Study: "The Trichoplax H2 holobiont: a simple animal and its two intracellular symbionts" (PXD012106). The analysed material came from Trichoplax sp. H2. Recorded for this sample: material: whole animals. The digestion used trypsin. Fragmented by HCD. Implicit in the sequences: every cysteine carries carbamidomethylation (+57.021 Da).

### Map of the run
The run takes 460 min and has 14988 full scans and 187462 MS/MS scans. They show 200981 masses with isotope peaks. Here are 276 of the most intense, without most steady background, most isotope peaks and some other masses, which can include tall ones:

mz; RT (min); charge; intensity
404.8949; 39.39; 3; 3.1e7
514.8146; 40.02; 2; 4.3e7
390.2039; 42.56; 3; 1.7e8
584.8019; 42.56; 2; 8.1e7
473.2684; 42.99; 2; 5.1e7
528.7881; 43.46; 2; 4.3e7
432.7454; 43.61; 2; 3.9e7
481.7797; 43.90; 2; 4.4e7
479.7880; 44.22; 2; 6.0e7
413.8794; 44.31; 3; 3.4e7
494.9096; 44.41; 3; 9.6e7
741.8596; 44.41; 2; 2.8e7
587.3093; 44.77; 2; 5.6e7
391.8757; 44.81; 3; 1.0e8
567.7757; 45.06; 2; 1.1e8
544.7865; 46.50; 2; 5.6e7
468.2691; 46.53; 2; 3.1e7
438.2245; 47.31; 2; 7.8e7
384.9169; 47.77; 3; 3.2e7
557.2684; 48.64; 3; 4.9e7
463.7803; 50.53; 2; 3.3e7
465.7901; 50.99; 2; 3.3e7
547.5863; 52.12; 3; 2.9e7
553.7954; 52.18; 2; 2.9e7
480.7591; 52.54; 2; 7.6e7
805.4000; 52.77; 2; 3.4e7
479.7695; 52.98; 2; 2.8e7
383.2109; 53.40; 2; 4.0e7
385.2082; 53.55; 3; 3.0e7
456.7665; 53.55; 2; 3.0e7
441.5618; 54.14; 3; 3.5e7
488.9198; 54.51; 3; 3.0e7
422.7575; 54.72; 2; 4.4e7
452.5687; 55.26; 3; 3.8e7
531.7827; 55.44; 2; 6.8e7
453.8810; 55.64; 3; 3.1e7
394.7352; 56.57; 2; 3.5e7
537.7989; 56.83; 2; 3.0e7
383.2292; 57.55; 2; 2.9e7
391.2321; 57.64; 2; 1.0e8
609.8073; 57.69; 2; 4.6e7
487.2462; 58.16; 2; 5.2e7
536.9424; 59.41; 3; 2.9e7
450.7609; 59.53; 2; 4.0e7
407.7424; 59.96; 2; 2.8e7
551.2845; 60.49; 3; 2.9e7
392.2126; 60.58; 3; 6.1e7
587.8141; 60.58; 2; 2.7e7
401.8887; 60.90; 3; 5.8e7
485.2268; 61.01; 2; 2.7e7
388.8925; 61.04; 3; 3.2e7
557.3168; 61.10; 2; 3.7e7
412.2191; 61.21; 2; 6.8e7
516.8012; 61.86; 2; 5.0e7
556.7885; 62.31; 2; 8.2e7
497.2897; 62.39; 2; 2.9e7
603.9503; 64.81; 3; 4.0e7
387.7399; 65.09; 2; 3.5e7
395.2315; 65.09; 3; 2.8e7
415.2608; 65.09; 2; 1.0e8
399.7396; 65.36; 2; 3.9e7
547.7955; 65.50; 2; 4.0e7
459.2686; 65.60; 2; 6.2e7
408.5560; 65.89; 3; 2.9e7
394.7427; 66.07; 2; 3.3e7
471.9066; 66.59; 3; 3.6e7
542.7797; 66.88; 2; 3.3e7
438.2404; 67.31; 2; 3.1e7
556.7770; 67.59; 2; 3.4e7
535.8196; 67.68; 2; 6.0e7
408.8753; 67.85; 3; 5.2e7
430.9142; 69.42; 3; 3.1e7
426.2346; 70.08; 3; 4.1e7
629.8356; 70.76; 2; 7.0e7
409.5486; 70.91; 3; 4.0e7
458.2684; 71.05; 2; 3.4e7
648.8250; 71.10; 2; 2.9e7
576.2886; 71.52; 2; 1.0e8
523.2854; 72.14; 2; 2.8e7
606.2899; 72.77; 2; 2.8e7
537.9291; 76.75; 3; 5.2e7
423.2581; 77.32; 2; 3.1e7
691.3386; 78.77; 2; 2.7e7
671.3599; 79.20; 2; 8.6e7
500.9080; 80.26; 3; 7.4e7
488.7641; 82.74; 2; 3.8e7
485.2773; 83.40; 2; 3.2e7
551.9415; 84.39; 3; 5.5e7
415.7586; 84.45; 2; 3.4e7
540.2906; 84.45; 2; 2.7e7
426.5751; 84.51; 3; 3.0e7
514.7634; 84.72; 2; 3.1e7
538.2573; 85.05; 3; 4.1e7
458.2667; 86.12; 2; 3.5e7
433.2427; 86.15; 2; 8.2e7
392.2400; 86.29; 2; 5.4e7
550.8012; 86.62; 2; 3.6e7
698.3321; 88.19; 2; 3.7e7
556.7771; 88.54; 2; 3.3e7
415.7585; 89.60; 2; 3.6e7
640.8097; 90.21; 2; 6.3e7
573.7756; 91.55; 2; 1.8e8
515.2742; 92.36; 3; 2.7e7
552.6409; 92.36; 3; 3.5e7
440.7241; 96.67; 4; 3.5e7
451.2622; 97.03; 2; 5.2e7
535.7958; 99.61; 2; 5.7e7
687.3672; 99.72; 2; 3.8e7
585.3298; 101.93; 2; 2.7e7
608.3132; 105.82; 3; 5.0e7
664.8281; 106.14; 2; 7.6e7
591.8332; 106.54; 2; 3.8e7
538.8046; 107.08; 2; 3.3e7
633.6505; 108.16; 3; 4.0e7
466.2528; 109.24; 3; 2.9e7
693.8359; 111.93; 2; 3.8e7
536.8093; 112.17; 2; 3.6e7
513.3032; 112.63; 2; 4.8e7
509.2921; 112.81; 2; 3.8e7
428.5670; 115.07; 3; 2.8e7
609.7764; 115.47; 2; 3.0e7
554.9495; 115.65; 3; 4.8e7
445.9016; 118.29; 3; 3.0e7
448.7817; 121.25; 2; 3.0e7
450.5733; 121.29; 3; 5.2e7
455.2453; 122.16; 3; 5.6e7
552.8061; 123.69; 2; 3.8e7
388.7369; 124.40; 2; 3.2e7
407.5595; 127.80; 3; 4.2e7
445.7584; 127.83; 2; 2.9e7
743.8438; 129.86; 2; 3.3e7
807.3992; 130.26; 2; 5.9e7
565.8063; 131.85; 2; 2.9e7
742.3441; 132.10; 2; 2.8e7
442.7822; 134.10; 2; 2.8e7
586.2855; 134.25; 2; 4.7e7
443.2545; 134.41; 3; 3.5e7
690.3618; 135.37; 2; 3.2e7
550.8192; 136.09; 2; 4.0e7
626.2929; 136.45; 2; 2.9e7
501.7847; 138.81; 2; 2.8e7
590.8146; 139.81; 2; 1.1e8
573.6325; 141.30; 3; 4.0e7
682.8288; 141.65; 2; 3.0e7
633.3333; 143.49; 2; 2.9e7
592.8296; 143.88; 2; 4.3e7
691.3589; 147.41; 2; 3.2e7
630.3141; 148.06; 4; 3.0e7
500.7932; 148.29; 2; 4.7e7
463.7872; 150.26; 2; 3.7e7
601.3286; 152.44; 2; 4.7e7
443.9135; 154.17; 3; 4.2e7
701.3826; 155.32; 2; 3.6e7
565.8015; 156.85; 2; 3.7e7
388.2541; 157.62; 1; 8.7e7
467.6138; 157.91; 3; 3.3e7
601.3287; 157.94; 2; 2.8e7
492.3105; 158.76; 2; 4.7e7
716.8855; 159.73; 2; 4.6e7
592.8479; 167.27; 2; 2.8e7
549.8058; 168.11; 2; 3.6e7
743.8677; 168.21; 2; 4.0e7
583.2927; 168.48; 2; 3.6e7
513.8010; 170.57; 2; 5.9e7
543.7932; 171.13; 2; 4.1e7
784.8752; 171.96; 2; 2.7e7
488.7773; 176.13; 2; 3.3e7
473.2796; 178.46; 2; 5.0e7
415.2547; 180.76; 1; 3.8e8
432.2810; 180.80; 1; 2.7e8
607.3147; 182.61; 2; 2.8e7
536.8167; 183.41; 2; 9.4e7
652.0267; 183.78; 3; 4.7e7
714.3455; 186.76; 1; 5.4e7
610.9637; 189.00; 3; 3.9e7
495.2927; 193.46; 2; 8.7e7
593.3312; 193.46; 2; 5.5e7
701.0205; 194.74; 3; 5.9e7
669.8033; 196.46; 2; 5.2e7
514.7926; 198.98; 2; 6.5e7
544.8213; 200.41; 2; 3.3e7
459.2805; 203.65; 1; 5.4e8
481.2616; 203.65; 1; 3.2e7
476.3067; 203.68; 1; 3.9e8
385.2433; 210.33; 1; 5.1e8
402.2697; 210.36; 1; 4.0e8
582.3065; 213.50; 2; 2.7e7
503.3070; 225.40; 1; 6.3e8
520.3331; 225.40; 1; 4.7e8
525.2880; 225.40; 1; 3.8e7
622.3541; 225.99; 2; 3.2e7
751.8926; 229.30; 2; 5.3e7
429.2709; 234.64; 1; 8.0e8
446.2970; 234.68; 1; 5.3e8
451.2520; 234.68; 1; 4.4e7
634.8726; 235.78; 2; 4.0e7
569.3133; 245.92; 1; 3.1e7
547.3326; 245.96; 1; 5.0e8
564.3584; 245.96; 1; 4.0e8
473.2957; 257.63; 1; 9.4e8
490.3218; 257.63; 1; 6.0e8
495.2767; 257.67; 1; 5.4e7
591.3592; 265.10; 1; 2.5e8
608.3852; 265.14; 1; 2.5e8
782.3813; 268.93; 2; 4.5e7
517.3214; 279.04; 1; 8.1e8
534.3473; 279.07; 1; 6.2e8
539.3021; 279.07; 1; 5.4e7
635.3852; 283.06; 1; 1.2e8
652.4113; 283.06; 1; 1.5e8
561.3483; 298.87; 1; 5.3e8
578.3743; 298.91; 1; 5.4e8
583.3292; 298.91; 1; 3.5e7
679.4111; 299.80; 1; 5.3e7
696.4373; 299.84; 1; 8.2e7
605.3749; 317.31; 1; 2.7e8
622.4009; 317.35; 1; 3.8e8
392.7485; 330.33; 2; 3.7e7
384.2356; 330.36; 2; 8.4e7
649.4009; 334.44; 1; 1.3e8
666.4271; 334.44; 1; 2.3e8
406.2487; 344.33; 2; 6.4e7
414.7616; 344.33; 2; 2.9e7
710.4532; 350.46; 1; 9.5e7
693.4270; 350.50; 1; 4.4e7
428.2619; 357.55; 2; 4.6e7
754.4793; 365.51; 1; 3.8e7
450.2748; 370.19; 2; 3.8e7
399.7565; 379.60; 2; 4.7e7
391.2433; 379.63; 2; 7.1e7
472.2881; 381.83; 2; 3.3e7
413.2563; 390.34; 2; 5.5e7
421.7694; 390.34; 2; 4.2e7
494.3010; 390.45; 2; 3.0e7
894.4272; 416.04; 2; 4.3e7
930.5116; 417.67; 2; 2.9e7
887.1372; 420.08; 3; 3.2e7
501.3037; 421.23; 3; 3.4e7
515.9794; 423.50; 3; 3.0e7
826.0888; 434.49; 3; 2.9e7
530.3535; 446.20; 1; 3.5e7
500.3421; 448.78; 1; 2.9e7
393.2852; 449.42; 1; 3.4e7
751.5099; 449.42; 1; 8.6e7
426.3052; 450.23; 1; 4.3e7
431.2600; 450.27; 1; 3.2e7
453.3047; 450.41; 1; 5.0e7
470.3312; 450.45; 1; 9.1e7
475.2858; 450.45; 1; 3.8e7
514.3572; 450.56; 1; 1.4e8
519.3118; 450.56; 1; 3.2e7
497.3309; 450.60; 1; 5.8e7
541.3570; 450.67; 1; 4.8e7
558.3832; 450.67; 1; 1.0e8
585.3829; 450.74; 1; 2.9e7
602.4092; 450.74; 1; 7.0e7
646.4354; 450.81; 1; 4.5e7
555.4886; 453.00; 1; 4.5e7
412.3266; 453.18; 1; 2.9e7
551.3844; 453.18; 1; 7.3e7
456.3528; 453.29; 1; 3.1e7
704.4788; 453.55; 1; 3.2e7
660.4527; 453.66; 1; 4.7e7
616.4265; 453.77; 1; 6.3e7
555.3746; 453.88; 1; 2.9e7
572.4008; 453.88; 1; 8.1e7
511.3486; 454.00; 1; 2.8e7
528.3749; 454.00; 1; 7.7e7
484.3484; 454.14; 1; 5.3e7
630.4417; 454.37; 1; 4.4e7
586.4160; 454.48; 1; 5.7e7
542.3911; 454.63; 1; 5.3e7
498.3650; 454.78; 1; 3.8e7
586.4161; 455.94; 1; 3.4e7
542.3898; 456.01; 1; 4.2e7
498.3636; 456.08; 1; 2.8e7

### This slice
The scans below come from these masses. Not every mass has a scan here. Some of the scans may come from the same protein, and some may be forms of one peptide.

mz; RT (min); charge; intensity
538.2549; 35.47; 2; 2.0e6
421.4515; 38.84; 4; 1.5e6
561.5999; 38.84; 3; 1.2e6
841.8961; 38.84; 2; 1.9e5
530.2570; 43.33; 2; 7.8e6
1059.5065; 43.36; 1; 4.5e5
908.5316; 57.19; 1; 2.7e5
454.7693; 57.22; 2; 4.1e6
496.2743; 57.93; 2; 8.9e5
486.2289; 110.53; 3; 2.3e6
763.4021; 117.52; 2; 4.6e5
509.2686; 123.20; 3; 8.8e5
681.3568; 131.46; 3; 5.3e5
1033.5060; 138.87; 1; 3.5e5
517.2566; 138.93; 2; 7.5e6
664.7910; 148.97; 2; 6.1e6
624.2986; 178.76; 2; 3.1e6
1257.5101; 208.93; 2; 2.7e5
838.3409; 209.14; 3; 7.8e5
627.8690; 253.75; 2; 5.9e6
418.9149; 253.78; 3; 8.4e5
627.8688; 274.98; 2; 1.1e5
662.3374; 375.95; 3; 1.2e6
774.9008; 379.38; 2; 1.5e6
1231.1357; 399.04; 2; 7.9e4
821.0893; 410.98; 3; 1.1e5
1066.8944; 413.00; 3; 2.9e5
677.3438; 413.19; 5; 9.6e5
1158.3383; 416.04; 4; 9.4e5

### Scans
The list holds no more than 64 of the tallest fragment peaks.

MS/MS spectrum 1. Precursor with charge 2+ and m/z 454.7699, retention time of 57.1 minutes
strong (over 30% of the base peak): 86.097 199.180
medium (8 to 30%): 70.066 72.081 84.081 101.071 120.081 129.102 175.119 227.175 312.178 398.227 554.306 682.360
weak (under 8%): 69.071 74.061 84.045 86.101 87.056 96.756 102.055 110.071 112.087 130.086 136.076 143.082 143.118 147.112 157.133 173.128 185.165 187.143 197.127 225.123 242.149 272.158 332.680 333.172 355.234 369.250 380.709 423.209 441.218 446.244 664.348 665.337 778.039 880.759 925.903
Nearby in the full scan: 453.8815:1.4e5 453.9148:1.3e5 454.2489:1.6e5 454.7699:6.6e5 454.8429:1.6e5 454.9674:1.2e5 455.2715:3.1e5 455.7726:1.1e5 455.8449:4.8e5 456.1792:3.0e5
Candidates, best first: {"IIQLEHR": "near certain, 99%"}
Protein: Lethal giant larvae homologue 2 domain-containing protein (TRIADDRAFT_31093, B3S8G3, Trichoplax adhaerens)
Annotation: 84.045 imm. E-H2O; 86.097 imm. L/I; 101.071 imm. Q; 102.055 imm. E; 110.071 imm. H; 112.087 imm. R-NH3; 175.119 y(1); 199.180 a(2); 227.175 b(2); 242.149 int(IQ); 312.178 y(2); 332.680 y(5)-H2O²⁺; 333.172 y(5)-NH3²⁺; 355.234 b(3); 398.227 y(6)²⁺; 423.209 y(3)-H2O; 441.218 y(3); 554.306 y(4); 664.348 y(5)-H2O; 665.337 y(5)-NH3; 682.360 y(5)

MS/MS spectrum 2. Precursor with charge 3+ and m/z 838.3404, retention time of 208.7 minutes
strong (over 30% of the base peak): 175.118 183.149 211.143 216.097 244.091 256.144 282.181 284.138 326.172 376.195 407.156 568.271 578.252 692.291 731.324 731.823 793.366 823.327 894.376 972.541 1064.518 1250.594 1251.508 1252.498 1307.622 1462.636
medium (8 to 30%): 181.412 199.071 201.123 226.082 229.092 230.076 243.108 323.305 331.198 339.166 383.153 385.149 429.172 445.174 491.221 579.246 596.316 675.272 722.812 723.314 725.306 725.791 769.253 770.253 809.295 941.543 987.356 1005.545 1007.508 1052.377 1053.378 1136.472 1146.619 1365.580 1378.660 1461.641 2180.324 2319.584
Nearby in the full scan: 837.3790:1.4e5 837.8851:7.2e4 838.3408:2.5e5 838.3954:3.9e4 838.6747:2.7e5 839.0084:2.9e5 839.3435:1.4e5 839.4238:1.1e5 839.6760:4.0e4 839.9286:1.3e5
Candidates, best first: {"NEYSDCPWPIDGGQAMNSDSNR": "near certain, 99%"}
Protein: Lethal giant larvae homologue 2 domain-containing protein (TRIADDRAFT_31093, B3S8G3, Trichoplax adhaerens)
Annotation: 175.118 y(1); 183.149 int(PI-CO); 211.143 int(PI); 216.097 a(2); 226.082 b(2)-H2O; 230.076 int(DGG); 243.108 int(GGQ); 244.091 b(2); 256.144 int(PW-CO); 284.138 int(PW); 326.172 int(PID); 376.195 y(3); 407.156 b(3); 491.221 y(4); 568.271 int(PIDGGQ); 578.252 y(5); 675.272 y(6)-NH3; 692.291 y(6); 722.812 y(14)-NH3²⁺; 723.314 y(14)-NH3²⁺+i; 731.324 y(14)²⁺; 731.823 y(14)²⁺+i; 769.253 b(6); 823.327 y(7); 894.376 y(8); 1052.377 b(8); 1053.378 b(8)+i; 1136.472 y(11); 1251.508 y(12); 1461.641 y(14)

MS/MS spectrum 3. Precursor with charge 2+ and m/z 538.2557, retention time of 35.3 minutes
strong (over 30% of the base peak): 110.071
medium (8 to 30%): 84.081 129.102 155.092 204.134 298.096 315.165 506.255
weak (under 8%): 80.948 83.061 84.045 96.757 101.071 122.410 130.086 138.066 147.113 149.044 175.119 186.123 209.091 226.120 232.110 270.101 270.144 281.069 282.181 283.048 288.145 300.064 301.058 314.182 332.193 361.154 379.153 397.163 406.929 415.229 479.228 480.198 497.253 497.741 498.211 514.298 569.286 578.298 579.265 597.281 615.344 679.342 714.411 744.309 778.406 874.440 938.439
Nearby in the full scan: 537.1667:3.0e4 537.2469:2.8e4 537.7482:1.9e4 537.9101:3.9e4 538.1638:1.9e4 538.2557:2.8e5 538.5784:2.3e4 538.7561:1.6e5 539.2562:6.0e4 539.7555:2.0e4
Candidates, best first: {"HCVTVM(ox)QGK": "near certain, 99%"}
Protein: Lethal giant larvae homologue 2 domain-containing protein (TRIADDRAFT_31093, B3S8G3, Trichoplax adhaerens)
Annotation: 84.045 imm. Q-NH3; 84.081 imm. K-NH3; 101.071 imm. Q; 110.071 imm. H; 129.102 y(1)-H2O; 130.086 y(1)-NH3; 147.113 y(1); 186.123 y(2)-H2O; 204.134 y(2); 270.101 a(2); 298.096 b(2); 314.182 y(3)-H2O; 315.165 y(3)-NH3; 332.193 y(3); 361.154 int(CVT); 379.153 b(3)-H2O; 397.163 b(3); 415.229 y(4)-CH4SO; 479.228 y(4); 480.198 b(4)-H2O; 498.211 b(4); 506.255 prec-CH4SO²⁺; 514.298 y(5)-CH4SO; 569.286 a(5); 578.298 y(5); 579.265 b(5)-H2O; 597.281 b(5); 615.344 y(6)-CH4SO; 679.342 y(6); 714.411 y(7)-CH4SO; 744.309 b(6); 778.406 y(7); 874.440 y(8)-CH4SO; 938.439 y(8)

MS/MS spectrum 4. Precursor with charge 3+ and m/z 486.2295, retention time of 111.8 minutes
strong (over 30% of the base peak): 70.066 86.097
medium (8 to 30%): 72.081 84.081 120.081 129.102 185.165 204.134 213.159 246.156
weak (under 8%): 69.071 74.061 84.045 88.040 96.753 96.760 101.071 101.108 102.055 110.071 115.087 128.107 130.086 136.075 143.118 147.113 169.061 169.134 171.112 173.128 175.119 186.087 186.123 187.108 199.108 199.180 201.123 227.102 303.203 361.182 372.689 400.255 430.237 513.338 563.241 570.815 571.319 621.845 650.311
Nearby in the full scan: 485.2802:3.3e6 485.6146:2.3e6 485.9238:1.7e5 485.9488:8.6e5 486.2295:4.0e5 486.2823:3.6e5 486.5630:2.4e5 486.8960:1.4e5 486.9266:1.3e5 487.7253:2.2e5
Candidates, best first: {"KVGSYDPFSDDAR": "very likely, 90%"}
Protein: Lethal giant larvae homologue 2 domain-containing protein (TRIADDRAFT_31093, B3S8G3, Trichoplax adhaerens)
Annotation: 70.066 imm. P; 72.081 imm. V; 84.081 imm. K-NH3; 88.040 imm. D; 101.108 a(1); 120.081 imm. F; 136.075 imm. Y; 175.119 y(1); 246.156 y(2); 361.182 y(3); 563.241 y(5); 650.311 b(6)

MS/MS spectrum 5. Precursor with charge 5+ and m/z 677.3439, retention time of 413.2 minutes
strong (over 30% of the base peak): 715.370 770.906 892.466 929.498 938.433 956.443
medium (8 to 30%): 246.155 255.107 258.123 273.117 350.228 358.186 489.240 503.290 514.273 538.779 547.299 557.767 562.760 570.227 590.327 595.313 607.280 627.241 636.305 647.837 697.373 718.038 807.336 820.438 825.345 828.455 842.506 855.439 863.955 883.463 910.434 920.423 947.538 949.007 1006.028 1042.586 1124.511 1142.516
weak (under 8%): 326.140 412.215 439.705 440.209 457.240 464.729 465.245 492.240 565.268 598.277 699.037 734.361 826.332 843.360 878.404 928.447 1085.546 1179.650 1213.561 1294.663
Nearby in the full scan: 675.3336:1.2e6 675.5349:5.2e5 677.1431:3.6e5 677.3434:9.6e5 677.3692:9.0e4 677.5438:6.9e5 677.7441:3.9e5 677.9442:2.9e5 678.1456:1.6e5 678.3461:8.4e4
Candidates, best first: {"EGYTHGPTLWAGTNLGSVFVDHITLPDKEAR picked at isotope +1": "near certain, 98%"}
Protein: Lethal giant larvae homologue 2 domain-containing protein (TRIADDRAFT_31093, B3S8G3, Trichoplax adhaerens)
Annotation: 246.155 y(2); 255.107 int(GTN-H2O); 258.123 int(WA); 273.117 int(GTN); 358.186 y(6)²⁺; 465.245 y(12)³⁺; 503.290 y(4); 514.273 y(13)³⁺; 547.299 y(14)³⁺; 562.760 b(10)-H2O²⁺; 570.227 b(5)-H2O; 590.327 y(10)²⁺; 595.313 y(16)³⁺; 598.277 b(11)-H2O²⁺; 607.280 b(11)²⁺; 627.241 b(6)-H2O; 647.837 y(11)²⁺; 697.373 y(12)²⁺; 715.370 y(6); 770.906 y(13)²⁺; 820.438 y(14)²⁺; 825.345 b(8)-H2O; 828.455 y(7); 843.360 b(8); 855.439 y(15)-NH3²⁺; 863.955 y(15)²⁺; 883.463 y(16)-H2O²⁺; 892.466 y(16)²⁺; 928.447 a(9); 929.498 y(8); 938.433 b(9)-H2O; 949.007 y(17)²⁺; 956.443 b(9); 1006.028 y(18)²⁺; 1042.586 y(9); 1124.511 b(10)-H2O; 1142.516 b(10); 1179.650 y(10); 1213.561 b(11); 1294.663 y(11)

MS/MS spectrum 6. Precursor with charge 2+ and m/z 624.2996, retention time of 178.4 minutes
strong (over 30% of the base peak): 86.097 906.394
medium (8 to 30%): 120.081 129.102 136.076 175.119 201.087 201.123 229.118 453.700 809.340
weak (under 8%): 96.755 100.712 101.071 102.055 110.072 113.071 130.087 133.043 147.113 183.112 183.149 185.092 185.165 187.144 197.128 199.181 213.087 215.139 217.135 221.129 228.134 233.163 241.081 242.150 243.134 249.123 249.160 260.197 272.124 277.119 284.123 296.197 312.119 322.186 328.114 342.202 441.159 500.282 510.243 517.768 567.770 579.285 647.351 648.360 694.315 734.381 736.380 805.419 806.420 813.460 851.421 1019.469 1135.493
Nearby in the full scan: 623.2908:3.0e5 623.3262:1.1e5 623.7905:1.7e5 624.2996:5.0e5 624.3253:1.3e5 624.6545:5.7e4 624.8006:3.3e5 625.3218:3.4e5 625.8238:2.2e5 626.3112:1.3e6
Candidates, best first: {"IDLPDDQEFR": "near certain, 99%"}
Protein: Lethal giant larvae homologue 2 domain-containing protein (TRIADDRAFT_31093, B3S8G3, Trichoplax adhaerens)
Annotation: 86.097 imm. L/I; 101.071 imm. Q; 102.055 imm. E; 120.081 imm. F; 175.119 y(1); 185.092 int(PD-CO); 201.123 a(2); 213.087 int(PD); 229.118 b(2); 249.123 int(EF-CO); 277.119 int(EF); 322.186 y(2); 328.114 int(PDD); 342.202 b(3); 453.700 y(7)²⁺; 510.243 y(8)²⁺; 579.285 y(4); 694.315 y(5); 809.340 y(6); 906.394 y(7); 1019.469 y(8)

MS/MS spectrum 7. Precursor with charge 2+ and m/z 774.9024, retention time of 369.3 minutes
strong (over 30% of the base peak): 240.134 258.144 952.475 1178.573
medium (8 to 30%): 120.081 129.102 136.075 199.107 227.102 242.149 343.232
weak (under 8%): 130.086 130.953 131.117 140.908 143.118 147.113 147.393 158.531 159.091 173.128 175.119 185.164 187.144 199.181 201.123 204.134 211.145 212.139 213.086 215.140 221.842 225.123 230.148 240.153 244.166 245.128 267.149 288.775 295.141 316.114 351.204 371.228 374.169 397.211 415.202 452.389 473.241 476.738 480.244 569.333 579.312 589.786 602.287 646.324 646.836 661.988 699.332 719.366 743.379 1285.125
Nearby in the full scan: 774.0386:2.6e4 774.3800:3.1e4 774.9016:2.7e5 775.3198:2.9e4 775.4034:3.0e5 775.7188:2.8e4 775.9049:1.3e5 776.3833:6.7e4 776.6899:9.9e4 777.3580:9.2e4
Candidates, best first: {"GSILPEPFEVEFGK": "near certain, 99%"}
Protein: Lethal giant larvae homologue 2 domain-containing protein (TRIADDRAFT_31093, B3S8G3, Trichoplax adhaerens)
Annotation: 120.081 imm. F; 129.102 y(1)-H2O; 130.086 y(1)-NH3; 147.113 y(1); 173.128 int(SI-CO); 199.107 int(PE-CO); 201.123 int(SI); 204.134 y(2); 211.145 int(LP); 227.102 int(PE); 230.148 a(3); 240.134 b(3)-H2O; 245.128 int(PF); 258.144 b(3); 343.232 a(4); 351.204 y(3); 371.228 b(4); 374.169 int(EPF); 473.241 int(PFEV); 476.738 y(8)²⁺; 480.244 y(4); 579.312 y(5); 589.786 y(10)²⁺; 646.324 y(11)²⁺; 699.332 int(PEPFEV); 952.475 y(8); 1178.573 y(10)

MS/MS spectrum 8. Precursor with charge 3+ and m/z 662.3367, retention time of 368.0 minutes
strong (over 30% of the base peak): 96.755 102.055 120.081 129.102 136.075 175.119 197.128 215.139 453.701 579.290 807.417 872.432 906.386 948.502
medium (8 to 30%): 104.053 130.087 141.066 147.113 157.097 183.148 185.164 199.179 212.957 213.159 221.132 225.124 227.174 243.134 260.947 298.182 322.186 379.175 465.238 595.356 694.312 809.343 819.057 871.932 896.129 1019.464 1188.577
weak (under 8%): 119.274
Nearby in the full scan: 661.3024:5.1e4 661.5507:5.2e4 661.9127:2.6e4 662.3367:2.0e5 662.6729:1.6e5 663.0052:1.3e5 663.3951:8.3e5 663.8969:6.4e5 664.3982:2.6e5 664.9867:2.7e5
Relative to scan 6, this peptide measures about 737.40 Da heavier. The peaks in common include scan 6's y(1), y(2), y(4), y(5), y(6), y(7), y(7)²⁺ and y(8).
Candidates, best first: {"ELEPIRIDLPDDQEFR": "near certain, 99%"}
Protein: Lethal giant larvae homologue 2 domain-containing protein (TRIADDRAFT_31093, B3S8G3, Trichoplax adhaerens)
Annotation: 102.055 a(1); 120.081 imm. F; 175.119 y(1); 215.139 a(2); 225.124 b(2)-H2O; 243.134 b(2); 322.186 y(2); 453.701 y(7)²⁺; 579.290 y(4); 595.356 int(PIRID); 694.312 y(5); 807.417 y(13)²⁺; 809.343 y(6); 871.932 y(14)²⁺; 906.386 y(7); 948.502 b(8)-H2O; 1019.464 y(8)

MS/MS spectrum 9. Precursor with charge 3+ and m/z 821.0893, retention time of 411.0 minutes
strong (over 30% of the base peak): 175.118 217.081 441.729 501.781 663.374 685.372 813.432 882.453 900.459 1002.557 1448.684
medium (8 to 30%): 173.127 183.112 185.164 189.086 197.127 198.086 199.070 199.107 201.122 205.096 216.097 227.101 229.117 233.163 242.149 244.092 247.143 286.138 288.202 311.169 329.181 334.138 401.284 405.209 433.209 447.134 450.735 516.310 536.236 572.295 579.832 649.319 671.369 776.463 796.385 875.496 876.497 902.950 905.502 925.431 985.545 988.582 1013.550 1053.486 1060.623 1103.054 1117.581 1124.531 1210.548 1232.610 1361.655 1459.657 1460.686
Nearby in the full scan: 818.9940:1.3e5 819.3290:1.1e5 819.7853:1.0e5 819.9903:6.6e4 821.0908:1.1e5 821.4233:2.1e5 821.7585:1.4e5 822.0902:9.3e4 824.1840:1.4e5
Candidates, best first: {"NTLVAAGAGGQVLVFELSEEATER": "very likely, 90%"}
Protein: Lethal giant larvae homologue 2 domain-containing protein (TRIADDRAFT_31093, B3S8G3, Trichoplax adhaerens)
Annotation: 175.118 y(1); 198.086 b(2)-H2O; 199.070 b(2)-NH3; 216.097 b(2); 311.169 b(3)-H2O; 329.181 b(3); 405.209 y(3); 882.453 y(16)²⁺; 1210.548 y(10)
Probably co-isolated: FGEVFVSLQSNEAQEFLEEMK [z=3] - 205.096 b(2); 334.138 b(3); 433.209 b(4); 536.236 y(4); 649.319 y(5); 796.385 y(6); 925.431 y(7); 1053.486 y(8); 1124.531 y(9)

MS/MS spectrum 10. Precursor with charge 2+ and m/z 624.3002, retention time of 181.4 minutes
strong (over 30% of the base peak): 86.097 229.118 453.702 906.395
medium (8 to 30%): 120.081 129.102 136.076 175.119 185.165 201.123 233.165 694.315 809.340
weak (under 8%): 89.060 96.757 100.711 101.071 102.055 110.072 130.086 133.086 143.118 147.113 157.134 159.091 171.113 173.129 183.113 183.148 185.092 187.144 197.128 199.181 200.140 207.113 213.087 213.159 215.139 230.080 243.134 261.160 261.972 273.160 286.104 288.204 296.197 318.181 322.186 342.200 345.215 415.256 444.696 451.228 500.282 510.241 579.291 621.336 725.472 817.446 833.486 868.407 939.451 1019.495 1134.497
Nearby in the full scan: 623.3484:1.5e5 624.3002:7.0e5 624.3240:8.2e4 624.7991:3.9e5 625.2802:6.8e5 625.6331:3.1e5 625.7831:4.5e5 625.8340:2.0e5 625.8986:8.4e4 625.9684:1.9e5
The same precursor as scan 6, but 3 min later. Recurring here: that scan's y(1), y(2), y(4), y(5), y(6), y(7), y(7)²⁺ and y(8)²⁺.
Candidates, best first: {"IDLPDDQEFR": "near certain, 99%"}
Protein: Lethal giant larvae homologue 2 domain-containing protein (TRIADDRAFT_31093, B3S8G3, Trichoplax adhaerens)
Annotation: 86.097 imm. L/I; 101.071 imm. Q; 102.055 imm. E; 120.081 imm. F; 175.119 y(1); 185.092 int(PD-CO); 201.123 a(2); 213.087 int(PD); 229.118 b(2); 322.186 y(2); 342.200 b(3); 444.696 y(7)-H2O²⁺; 451.228 y(3); 453.702 y(7)²⁺; 510.241 y(8)²⁺; 579.291 y(4); 694.315 y(5); 809.340 y(6); 906.395 y(7); 1019.495 y(8); 1134.497 y(9)

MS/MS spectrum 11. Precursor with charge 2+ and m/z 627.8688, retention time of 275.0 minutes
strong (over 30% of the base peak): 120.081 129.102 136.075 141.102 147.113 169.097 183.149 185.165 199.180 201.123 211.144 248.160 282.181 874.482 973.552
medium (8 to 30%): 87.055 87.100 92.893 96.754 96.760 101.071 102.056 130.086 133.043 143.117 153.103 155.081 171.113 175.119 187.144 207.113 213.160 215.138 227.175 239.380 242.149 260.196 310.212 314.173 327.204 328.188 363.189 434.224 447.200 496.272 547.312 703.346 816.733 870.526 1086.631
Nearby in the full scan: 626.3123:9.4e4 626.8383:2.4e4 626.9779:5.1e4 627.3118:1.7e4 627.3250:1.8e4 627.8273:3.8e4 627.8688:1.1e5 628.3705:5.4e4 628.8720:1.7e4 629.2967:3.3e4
Candidates, best first: {"APIVDVLIADTK": "near certain, 99%"}
Protein: Lethal giant larvae homologue 2 domain-containing protein (TRIADDRAFT_31093, B3S8G3, Trichoplax adhaerens)
Annotation: 129.102 y(1)-H2O; 130.086 y(1)-NH3; 141.102 a(2); 147.113 y(1); 169.097 b(2); 248.160 y(2); 282.181 b(3); 310.212 int(PIV); 314.173 int(VDV); 328.188 int(IVD); 363.189 y(3); 434.224 y(4); 496.272 b(5); 547.312 y(5); 874.482 y(8); 973.552 y(9); 1086.631 y(10)

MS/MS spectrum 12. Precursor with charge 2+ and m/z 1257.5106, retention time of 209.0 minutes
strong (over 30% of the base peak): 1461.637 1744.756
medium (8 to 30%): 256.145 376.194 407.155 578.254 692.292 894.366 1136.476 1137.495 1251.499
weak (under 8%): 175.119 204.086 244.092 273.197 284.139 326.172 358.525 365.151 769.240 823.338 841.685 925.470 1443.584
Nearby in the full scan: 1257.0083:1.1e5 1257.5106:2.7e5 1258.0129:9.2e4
Candidates, best first: {"NEYSDCPWPIDGGQAMNSDSNR picked at isotope +1": "near certain, 99%"}
Protein: Lethal giant larvae homologue 2 domain-containing protein (TRIADDRAFT_31093, B3S8G3, Trichoplax adhaerens)
Annotation: 175.119 y(1); 244.092 b(2); 256.145 int(PW-CO); 284.139 int(PW); 326.172 int(PID); 376.194 y(3); 407.155 b(3); 578.254 y(5); 692.292 y(6); 769.240 b(6); 823.338 y(7); 894.366 y(8); 1136.476 y(11); 1251.499 y(12); 1461.637 y(14); 1744.756 y(16)

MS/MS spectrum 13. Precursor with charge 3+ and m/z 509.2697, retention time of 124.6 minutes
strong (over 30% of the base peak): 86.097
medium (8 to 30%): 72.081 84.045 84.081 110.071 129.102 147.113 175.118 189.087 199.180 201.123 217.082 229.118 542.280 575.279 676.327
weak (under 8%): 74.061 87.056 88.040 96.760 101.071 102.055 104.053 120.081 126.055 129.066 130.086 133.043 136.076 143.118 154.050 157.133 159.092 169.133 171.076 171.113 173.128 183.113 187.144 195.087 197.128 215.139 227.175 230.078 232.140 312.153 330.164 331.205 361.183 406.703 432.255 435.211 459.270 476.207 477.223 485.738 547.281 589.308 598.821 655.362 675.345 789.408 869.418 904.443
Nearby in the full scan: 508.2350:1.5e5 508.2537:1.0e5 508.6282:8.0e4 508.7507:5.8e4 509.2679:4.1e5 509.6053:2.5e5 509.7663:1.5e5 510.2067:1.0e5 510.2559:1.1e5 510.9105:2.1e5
Candidates, best first: {"SELLLTGHQDGSIR": "near certain, 99%"}
Protein: Lethal giant larvae homologue 2 domain-containing protein (TRIADDRAFT_31093, B3S8G3, Trichoplax adhaerens)
Annotation: 74.061 imm. T; 84.045 imm. E-H2O; 86.097 imm. L/I; 88.040 imm. D; 101.071 imm. Q; 102.055 imm. E; 110.071 imm. H; 173.128 int(SI-CO); 175.118 y(1); 183.113 int(SI-H2O); 187.144 int(LT-CO); 189.087 a(2); 195.087 int(GH); 197.128 int(LT-H2O); 199.180 int(LL-CO); 201.123 int(SI); 215.139 int(LT); 217.082 b(2); 227.175 int(LL); 312.153 b(3)-H2O; 330.164 b(3); 406.703 y(7)²⁺; 432.255 y(4); 435.211 y(8)²⁺; 477.223 y(9)-NH3²⁺; 485.738 y(9)²⁺; 542.280 y(10)²⁺; 547.281 y(5); 598.821 y(11)²⁺; 655.362 y(12)²⁺; 675.345 y(6); 869.418 y(8)

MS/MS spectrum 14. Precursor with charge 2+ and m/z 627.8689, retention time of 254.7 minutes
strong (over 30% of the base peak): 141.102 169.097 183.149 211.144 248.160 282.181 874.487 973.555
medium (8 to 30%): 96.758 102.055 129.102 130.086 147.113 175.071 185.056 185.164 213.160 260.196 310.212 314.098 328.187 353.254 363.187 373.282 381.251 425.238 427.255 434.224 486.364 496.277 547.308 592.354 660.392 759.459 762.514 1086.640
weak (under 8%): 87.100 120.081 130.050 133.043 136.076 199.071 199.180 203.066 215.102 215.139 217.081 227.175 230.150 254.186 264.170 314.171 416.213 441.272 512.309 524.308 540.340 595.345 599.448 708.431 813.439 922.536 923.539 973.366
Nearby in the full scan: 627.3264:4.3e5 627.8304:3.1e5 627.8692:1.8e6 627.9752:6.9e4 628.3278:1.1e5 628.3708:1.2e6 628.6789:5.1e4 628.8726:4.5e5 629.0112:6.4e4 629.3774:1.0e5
The same precursor as scan 11, but 20 min earlier. Shared peaks include scan 11's y(1), y(2), y(3), y(4), y(5), y(8), y(9) and y(10).
Candidates, best first: {"APIVDVLIADTK": "near certain, 99%"}
Protein: Lethal giant larvae homologue 2 domain-containing protein (TRIADDRAFT_31093, B3S8G3, Trichoplax adhaerens)
Annotation: 129.102 y(1)-H2O; 130.086 y(1)-NH3; 141.102 a(2); 147.113 y(1); 169.097 b(2); 183.149 int(PI-CO); 185.164 int(IV-CO); 199.071 int(DT-H2O); 199.180 int(LI-CO); 211.144 int(PI); 213.160 int(IV); 215.102 int(VD); 217.081 int(DT); 227.175 int(LI); 230.150 y(2)-H2O; 248.160 y(2); 254.186 a(3); 264.170 b(3)-H2O; 282.181 b(3); 310.212 int(PIV); 314.171 int(VDV); 328.187 int(IVD); 353.254 a(4); 363.187 y(3); 381.251 b(4); 416.213 y(4)-H2O; 425.238 int(PIVD); 427.255 int(IVDV); 434.224 y(4); 441.272 int(DVLI); 496.277 b(5); 524.308 int(PIVDV); 547.308 y(5); 592.354 y(11)²⁺; 595.345 b(6); 660.392 y(6); 708.431 b(7); 759.459 y(7); 874.487 y(8); 973.555 y(9); 1086.640 y(10)
Probably co-isolated: DSECYIILLK [z=2] - 203.066 b(2); 260.196 y(2); 373.282 y(3); 486.364 y(4); 599.448 y(5); 762.514 y(6); 922.536 y(7)

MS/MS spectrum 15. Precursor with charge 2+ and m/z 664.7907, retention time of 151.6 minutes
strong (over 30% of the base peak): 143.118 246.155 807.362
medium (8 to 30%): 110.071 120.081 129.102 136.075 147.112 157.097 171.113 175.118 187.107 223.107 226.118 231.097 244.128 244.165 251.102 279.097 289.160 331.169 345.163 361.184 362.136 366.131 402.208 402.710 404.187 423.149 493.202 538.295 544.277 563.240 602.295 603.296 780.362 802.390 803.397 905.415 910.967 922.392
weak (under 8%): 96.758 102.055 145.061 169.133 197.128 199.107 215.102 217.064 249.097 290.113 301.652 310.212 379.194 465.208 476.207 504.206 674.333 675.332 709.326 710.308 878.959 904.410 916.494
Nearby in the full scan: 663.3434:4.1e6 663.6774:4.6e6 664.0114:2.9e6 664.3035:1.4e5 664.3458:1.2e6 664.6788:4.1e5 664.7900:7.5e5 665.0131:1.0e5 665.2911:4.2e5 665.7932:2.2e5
Compared with scan 4, the neutral mass is about 128.10 Da lighter. The peaks in common include scan 4's y(1), y(2), y(3) and y(5).
Candidates, best first: {"VGSYDPFSDDAR": "near certain, 99%"}
Protein: Lethal giant larvae homologue 2 domain-containing protein (TRIADDRAFT_31093, B3S8G3, Trichoplax adhaerens)
Annotation: 120.081 imm. F; 129.102 a(2); 136.075 imm. Y; 145.061 int(GS); 157.097 b(2); 175.118 y(1); 223.107 int(SY-CO); 226.118 b(3)-H2O; 244.128 b(3); 246.155 y(2); 251.102 int(SY); 279.097 int(YD); 361.184 y(3); 366.131 int(SYD); 404.187 y(7)²⁺; 423.149 int(GSYD); 476.207 y(4); 504.206 b(5)-H2O; 563.240 y(5); 710.308 y(6); 807.362 y(7); 922.392 y(8)

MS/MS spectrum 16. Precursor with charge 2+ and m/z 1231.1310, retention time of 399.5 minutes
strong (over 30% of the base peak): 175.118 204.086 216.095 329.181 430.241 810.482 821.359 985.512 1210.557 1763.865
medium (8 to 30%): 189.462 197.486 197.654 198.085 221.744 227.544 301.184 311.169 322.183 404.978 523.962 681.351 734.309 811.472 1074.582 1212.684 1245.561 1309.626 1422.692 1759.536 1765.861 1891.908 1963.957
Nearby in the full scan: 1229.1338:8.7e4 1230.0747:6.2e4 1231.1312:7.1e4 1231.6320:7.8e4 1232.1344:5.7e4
The same neutral mass as scan 9, at another charge, but 12 min earlier. Shared peaks include that scan's b(2), b(3), y(1) and y(10).
Candidates, best first: {"NTLVAAGAGGQVLVFELSEEATER": "very likely, 90%"}
Protein: Lethal giant larvae homologue 2 domain-containing protein (TRIADDRAFT_31093, B3S8G3, Trichoplax adhaerens)
Annotation: 175.118 y(1); 198.085 b(2)-H2O; 216.095 b(2); 301.184 a(3); 311.169 b(3)-H2O; 329.181 b(3); 681.351 b(8)-NH3; 821.359 y(7); 1210.557 y(10); 1309.626 y(11); 1422.692 y(12); 1763.865 y(16); 1891.908 y(18)

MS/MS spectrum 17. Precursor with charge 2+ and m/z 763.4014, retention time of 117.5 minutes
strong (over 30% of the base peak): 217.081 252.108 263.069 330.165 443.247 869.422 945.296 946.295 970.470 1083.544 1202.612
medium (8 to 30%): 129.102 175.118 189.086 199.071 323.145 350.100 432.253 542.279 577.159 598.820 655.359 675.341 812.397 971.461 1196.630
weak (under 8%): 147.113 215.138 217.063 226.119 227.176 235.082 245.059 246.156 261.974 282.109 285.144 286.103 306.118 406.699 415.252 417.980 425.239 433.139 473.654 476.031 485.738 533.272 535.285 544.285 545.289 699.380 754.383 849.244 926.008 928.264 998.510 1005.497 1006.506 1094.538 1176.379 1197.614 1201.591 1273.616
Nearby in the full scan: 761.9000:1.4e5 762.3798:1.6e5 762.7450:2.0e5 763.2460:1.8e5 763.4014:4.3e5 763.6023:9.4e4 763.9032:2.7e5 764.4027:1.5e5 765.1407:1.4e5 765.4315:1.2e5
The same neutral mass as scan 13, in a different charge state, but 7 min earlier. The peaks in common include scan 13's y(4), y(6), y(7)²⁺, y(8), y(9)²⁺, y(10)²⁺, y(11)²⁺ and y(12)²⁺.
Candidates, best first: {"SELLLTGHQDGSIR": "near certain, 99%"}
Protein: Lethal giant larvae homologue 2 domain-containing protein (TRIADDRAFT_31093, B3S8G3, Trichoplax adhaerens)
Annotation: 175.118 y(1); 189.086 a(2); 199.071 b(2)-H2O; 215.138 int(LT); 217.081 b(2); 227.176 int(LL); 323.145 int(GHQ); 330.165 b(3); 406.699 y(7)²⁺; 415.252 a(4); 425.239 b(4)-H2O; 432.253 y(4); 443.247 b(4); 485.738 y(9)²⁺; 533.272 y(10)-H2O²⁺; 542.279 y(10)²⁺; 598.820 y(11)²⁺; 655.359 y(12)²⁺; 675.341 y(6); 754.383 prec-H2O²⁺; 812.397 y(7); 869.422 y(8); 970.470 y(9); 1083.544 y(10); 1094.538 b(10); 1196.630 y(11)

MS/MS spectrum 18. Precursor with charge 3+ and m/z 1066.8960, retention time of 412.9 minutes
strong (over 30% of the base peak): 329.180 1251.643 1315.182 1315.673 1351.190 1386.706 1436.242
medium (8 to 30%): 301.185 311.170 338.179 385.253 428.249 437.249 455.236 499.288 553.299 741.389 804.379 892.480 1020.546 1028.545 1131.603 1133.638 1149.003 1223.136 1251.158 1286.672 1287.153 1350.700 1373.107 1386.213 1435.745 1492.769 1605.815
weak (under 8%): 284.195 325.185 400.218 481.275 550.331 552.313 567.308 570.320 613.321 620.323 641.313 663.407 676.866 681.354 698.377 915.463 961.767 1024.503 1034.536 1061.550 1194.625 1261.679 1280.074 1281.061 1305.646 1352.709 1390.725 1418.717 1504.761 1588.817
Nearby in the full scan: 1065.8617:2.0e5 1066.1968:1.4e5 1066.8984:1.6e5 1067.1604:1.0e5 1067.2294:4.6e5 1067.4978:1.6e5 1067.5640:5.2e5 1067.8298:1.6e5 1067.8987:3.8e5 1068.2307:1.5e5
Candidates, best first: {"NTLVAAGAGGQVLVFELSEEATERELEPIR": "toss-up, 60%"}
Protein: Lethal giant larvae homologue 2 domain-containing protein (TRIADDRAFT_31093, B3S8G3, Trichoplax adhaerens), if the peptide is right
Annotation: 284.195 int(LVA); 301.185 a(3); 311.170 b(3)-H2O; 329.180 b(3); 385.253 y(3); 428.249 b(4); 481.275 b(5)-H2O; 499.288 b(5); 552.313 b(6)-H2O; 553.299 b(6)-NH3; 570.320 b(6); 681.354 b(8)-NH3; 698.377 b(8); 1251.158 y(22)²⁺; 1286.672 b(25)²⁺; 1315.182 y(24)²⁺; 1315.673 y(24)²⁺+i; 1350.700 y(25)²⁺; 1386.213 y(26)²⁺; 1435.745 y(27)²⁺; 1436.242 y(27)²⁺+i

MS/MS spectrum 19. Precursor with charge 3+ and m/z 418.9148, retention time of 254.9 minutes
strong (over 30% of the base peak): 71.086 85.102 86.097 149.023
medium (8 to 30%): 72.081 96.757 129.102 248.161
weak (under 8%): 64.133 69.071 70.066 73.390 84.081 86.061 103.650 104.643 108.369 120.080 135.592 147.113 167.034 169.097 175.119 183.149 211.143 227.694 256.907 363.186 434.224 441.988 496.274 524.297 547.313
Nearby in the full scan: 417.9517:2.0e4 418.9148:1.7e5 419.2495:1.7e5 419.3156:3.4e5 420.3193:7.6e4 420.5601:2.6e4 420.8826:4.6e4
The same neutral mass as scan 11, in a different charge state, but 20 min earlier. Shared peaks include that scan's b(2), b(5), y(1), y(2), y(3), y(4) and y(5).
Candidates, best first: {"APIVDVLIADTK": "near certain, 99%"}
Protein: Lethal giant larvae homologue 2 domain-containing protein (TRIADDRAFT_31093, B3S8G3, Trichoplax adhaerens)
Annotation: 70.066 imm. P; 72.081 imm. V; 84.081 imm. K-NH3; 86.097 imm. L/I; 129.102 y(1)-H2O; 147.113 y(1); 169.097 b(2); 248.161 y(2); 363.186 y(3); 434.224 y(4); 496.274 b(5); 547.313 y(5)

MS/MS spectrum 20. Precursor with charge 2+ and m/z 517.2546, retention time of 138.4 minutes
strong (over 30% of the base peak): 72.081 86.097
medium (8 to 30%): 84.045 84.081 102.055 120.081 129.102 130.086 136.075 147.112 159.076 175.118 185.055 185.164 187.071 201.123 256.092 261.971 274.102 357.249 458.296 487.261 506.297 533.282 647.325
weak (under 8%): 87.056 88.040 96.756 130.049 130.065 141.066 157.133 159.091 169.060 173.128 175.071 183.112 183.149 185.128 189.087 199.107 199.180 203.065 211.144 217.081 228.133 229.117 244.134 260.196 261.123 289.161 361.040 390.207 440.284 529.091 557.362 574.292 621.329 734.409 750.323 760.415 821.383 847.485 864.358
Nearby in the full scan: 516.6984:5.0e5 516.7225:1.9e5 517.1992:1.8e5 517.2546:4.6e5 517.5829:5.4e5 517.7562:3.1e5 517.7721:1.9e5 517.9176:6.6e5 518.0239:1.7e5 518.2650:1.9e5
Candidates, best first: {"DSAINPFNR": "near certain, 99%"}
Protein: Lethal giant larvae homologue 2 domain-containing protein (TRIADDRAFT_31093, B3S8G3, Trichoplax adhaerens)
Annotation: 86.097 imm. L/I; 87.056 imm. N; 88.040 a(1); 120.081 imm. F; 175.071 a(2); 175.118 y(1); 185.055 b(2)-H2O; 203.065 b(2); 256.092 b(3)-H2O; 274.102 b(3); 289.161 y(2); 533.282 y(4); 647.325 y(5); 760.415 y(6)
Probably co-isolated: RDYWENLSPASGR [z=3] - 390.207 y(4); 487.261 y(5); 574.292 y(6); 750.323 b(5); 864.358 b(6)

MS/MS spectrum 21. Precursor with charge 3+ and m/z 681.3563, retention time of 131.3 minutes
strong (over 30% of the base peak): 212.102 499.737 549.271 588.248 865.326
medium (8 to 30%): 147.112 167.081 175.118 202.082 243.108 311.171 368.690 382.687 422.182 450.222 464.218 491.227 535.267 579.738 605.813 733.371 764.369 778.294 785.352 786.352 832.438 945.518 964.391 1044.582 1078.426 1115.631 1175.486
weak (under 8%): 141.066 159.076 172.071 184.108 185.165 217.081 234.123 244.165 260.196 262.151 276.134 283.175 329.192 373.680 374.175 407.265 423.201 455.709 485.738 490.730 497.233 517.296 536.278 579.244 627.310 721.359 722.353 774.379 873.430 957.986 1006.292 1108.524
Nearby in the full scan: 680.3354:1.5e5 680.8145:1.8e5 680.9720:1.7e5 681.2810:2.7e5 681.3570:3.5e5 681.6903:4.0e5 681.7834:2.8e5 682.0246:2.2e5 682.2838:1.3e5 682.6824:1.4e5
Candidates, best first: {"KPASN(deam)GAHYAVIVSEEQIK": "very likely, 90%"}
Protein: Lethal giant larvae homologue 2 domain-containing protein (TRIADDRAFT_31093, B3S8G3, Trichoplax adhaerens)
Annotation: 147.112 y(1); 260.196 y(2); 373.680 b(8)-H2O²⁺; 374.175 b(8)-NH3²⁺; 382.687 b(8)²⁺; 455.709 b(9)-NH3²⁺; 464.218 b(9)²⁺; 490.730 b(10)-H2O²⁺; 491.227 b(10)-NH3²⁺; 499.737 b(10)²⁺; 517.296 y(4); 549.271 b(11)²⁺; 605.813 b(12)²⁺; 627.310 b(7); 733.371 y(6); 764.369 b(8); 832.438 y(7); 873.430 y(16)²⁺; 945.518 y(8); 1044.582 y(9); 1115.631 y(10)

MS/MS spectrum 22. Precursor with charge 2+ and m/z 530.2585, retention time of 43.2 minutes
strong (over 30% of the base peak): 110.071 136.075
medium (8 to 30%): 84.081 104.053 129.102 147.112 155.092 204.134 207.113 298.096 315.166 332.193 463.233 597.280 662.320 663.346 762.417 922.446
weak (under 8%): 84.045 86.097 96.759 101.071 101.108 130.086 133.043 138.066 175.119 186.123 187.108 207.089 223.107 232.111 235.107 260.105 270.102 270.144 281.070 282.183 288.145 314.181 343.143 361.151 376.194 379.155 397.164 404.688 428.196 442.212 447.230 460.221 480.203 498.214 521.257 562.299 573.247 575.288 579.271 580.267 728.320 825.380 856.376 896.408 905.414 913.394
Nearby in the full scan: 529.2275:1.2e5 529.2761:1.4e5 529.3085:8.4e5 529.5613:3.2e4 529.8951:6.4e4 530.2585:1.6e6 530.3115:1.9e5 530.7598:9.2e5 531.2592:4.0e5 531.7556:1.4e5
Against scan 3, this peptide measures about 15.99 Da lighter. The peaks in common include that scan's b(2), b(3), b(4), b(5), y(1), y(2) and y(3). Shifted by that mass: that scan's b(6) to 728.320, y(4) to 463.233, y(5) to 562.299, y(6) to 663.346, y(7) to 762.417.
Candidates, best first: {"HCVTVMQGK": "near certain, 99%"}
Protein: Lethal giant larvae homologue 2 domain-containing protein (TRIADDRAFT_31093, B3S8G3, Trichoplax adhaerens)
Annotation: 84.045 imm. Q-NH3; 84.081 imm. K-NH3; 101.071 imm. Q; 101.108 imm. K; 104.053 imm. M; 110.071 imm. H; 129.102 y(1)-H2O; 130.086 y(1)-NH3; 133.043 imm. C(cam); 147.112 y(1); 186.123 y(2)-H2O; 187.108 y(2)-NH3; 204.134 y(2); 232.111 int(CV-CO); 260.105 int(CV); 270.102 a(2); 298.096 b(2); 314.181 y(3)-H2O; 315.166 y(3)-NH3; 332.193 y(3); 343.143 int(CVT-H2O); 361.151 int(CVT); 379.155 b(3)-H2O; 397.164 b(3); 460.221 int(CVTV); 463.233 y(4); 480.203 b(4)-H2O; 498.214 b(4); 562.299 y(5); 579.271 b(5)-H2O; 597.280 b(5); 663.346 y(6); 728.320 b(6); 762.417 y(7); 856.376 b(7); 905.414 y(8)-NH3; 913.394 b(8); 922.446 y(8)
Probably co-isolated: YAYSQASNR [z=2] - 175.119 y(1); 235.107 b(2); 376.194 y(3); 447.230 y(4); 575.288 y(5); 662.320 y(6); 825.380 y(7)

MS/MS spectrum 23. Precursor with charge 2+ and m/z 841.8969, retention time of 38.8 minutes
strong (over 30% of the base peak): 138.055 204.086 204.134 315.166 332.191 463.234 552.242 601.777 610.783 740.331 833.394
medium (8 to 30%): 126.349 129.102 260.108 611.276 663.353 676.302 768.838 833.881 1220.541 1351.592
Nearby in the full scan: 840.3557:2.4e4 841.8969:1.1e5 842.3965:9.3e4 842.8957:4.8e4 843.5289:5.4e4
Relative to scan 22, the neutral mass is about 623.28 Da heavier. Recurring here: scan 22's y(2), y(3), y(4) and y(6). Shifted by that mass: that scan's b(5) to 1220.541 (b(11) here), b(6) to 1351.592 (b(12) here).
Candidates, best first: {"ASHGDRHCVTVMQGK": "very likely, 90%"}
Protein: Lethal giant larvae homologue 2 domain-containing protein (TRIADDRAFT_31093, B3S8G3, Trichoplax adhaerens)
Annotation: 129.102 y(1)-H2O; 204.134 y(2); 260.108 int(CV); 315.166 y(3)-NH3; 332.191 y(3); 463.234 y(4); 552.242 b(10)-H2O²⁺; 601.777 b(11)-H2O²⁺; 610.783 b(11)²⁺; 663.353 y(6); 676.302 b(12)²⁺; 740.331 b(13)²⁺; 768.838 b(14)²⁺; 833.394 prec-NH3²⁺; 1220.541 b(11); 1351.592 b(12)

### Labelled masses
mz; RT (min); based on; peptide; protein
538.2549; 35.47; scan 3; HCVTVM(ox)QGK; Lethal giant larvae homologue 2 domain-containing protein (B3S8G3)
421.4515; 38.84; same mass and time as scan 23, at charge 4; ASHGDRHCVTVMQGK; Lethal giant larvae homologue 2 domain-containing protein (B3S8G3)
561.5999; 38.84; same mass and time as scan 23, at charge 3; ASHGDRHCVTVMQGK; Lethal giant larvae homologue 2 domain-containing protein (B3S8G3)
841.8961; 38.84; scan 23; ASHGDRHCVTVMQGK; Lethal giant larvae homologue 2 domain-containing protein (B3S8G3)
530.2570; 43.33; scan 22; HCVTVMQGK; Lethal giant larvae homologue 2 domain-containing protein (B3S8G3)
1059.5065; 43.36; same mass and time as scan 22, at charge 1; HCVTVMQGK; Lethal giant larvae homologue 2 domain-containing protein (B3S8G3)
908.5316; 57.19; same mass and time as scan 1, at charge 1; IIQLEHR; Lethal giant larvae homologue 2 domain-containing protein (B3S8G3)
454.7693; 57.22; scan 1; IIQLEHR; Lethal giant larvae homologue 2 domain-containing protein (B3S8G3)
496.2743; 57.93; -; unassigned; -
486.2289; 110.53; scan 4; KVGSYDPFSDDAR; Lethal giant larvae homologue 2 domain-containing protein (B3S8G3)
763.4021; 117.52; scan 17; SELLLTGHQDGSIR; Lethal giant larvae homologue 2 domain-containing protein (B3S8G3)
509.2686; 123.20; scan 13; SELLLTGHQDGSIR; Lethal giant larvae homologue 2 domain-containing protein (B3S8G3)
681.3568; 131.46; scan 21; KPASN(deam)GAHYAVIVSEEQIK; Lethal giant larvae homologue 2 domain-containing protein (B3S8G3)
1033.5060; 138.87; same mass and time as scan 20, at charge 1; DSAINPFNR; Lethal giant larvae homologue 2 domain-containing protein (B3S8G3)
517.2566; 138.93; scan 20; DSAINPFNR; Lethal giant larvae homologue 2 domain-containing protein (B3S8G3)
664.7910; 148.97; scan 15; VGSYDPFSDDAR; Lethal giant larvae homologue 2 domain-containing protein (B3S8G3)
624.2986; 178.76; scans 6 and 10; IDLPDDQEFR; Lethal giant larvae homologue 2 domain-containing protein (B3S8G3)
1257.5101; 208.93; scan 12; NEYSDCPWPIDGGQAMNSDSNR picked at isotope +1; Lethal giant larvae homologue 2 domain-containing protein (B3S8G3)
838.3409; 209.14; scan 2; NEYSDCPWPIDGGQAMNSDSNR; Lethal giant larvae homologue 2 domain-containing protein (B3S8G3)
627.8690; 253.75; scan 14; APIVDVLIADTK; Lethal giant larvae homologue 2 domain-containing protein (B3S8G3)
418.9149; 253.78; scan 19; APIVDVLIADTK; Lethal giant larvae homologue 2 domain-containing protein (B3S8G3)
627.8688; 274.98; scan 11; APIVDVLIADTK; Lethal giant larvae homologue 2 domain-containing protein (B3S8G3)
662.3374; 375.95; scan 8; ELEPIRIDLPDDQEFR; Lethal giant larvae homologue 2 domain-containing protein (B3S8G3)
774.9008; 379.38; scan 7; GSILPEPFEVEFGK; Lethal giant larvae homologue 2 domain-containing protein (B3S8G3)
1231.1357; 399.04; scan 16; NTLVAAGAGGQVLVFELSEEATER; Lethal giant larvae homologue 2 domain-containing protein (B3S8G3)
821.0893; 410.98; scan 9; NTLVAAGAGGQVLVFELSEEATER; Lethal giant larvae homologue 2 domain-containing protein (B3S8G3)
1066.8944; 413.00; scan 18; NTLVAAGAGGQVLVFELSEEATERELEPIR (uncertain); Lethal giant larvae homologue 2 domain-containing protein (B3S8G3), if the peptide is right
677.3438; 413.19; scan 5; EGYTHGPTLWAGTNLGSVFVDHITLPDKEAR picked at isotope +1; Lethal giant larvae homologue 2 domain-containing protein (B3S8G3)
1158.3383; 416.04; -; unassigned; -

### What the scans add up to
- Scans 1, 2, 3, 4, 5, 6, 7, 8, 9, 10, 11, 12, 13, 14, 15, 16, 17, 19, 20, 21, 22 and 23: 15 peptides of Lethal giant larvae homologue 2 domain-containing protein (TRIADDRAFT_31093, B3S8G3, Trichoplax adhaerens). These scans cover residues 270-284, 374-409, 453-465, 478-517, 594-602, 669-699, 711-743 and 746-764 of its 900 residues. Scan 18 may belong here too.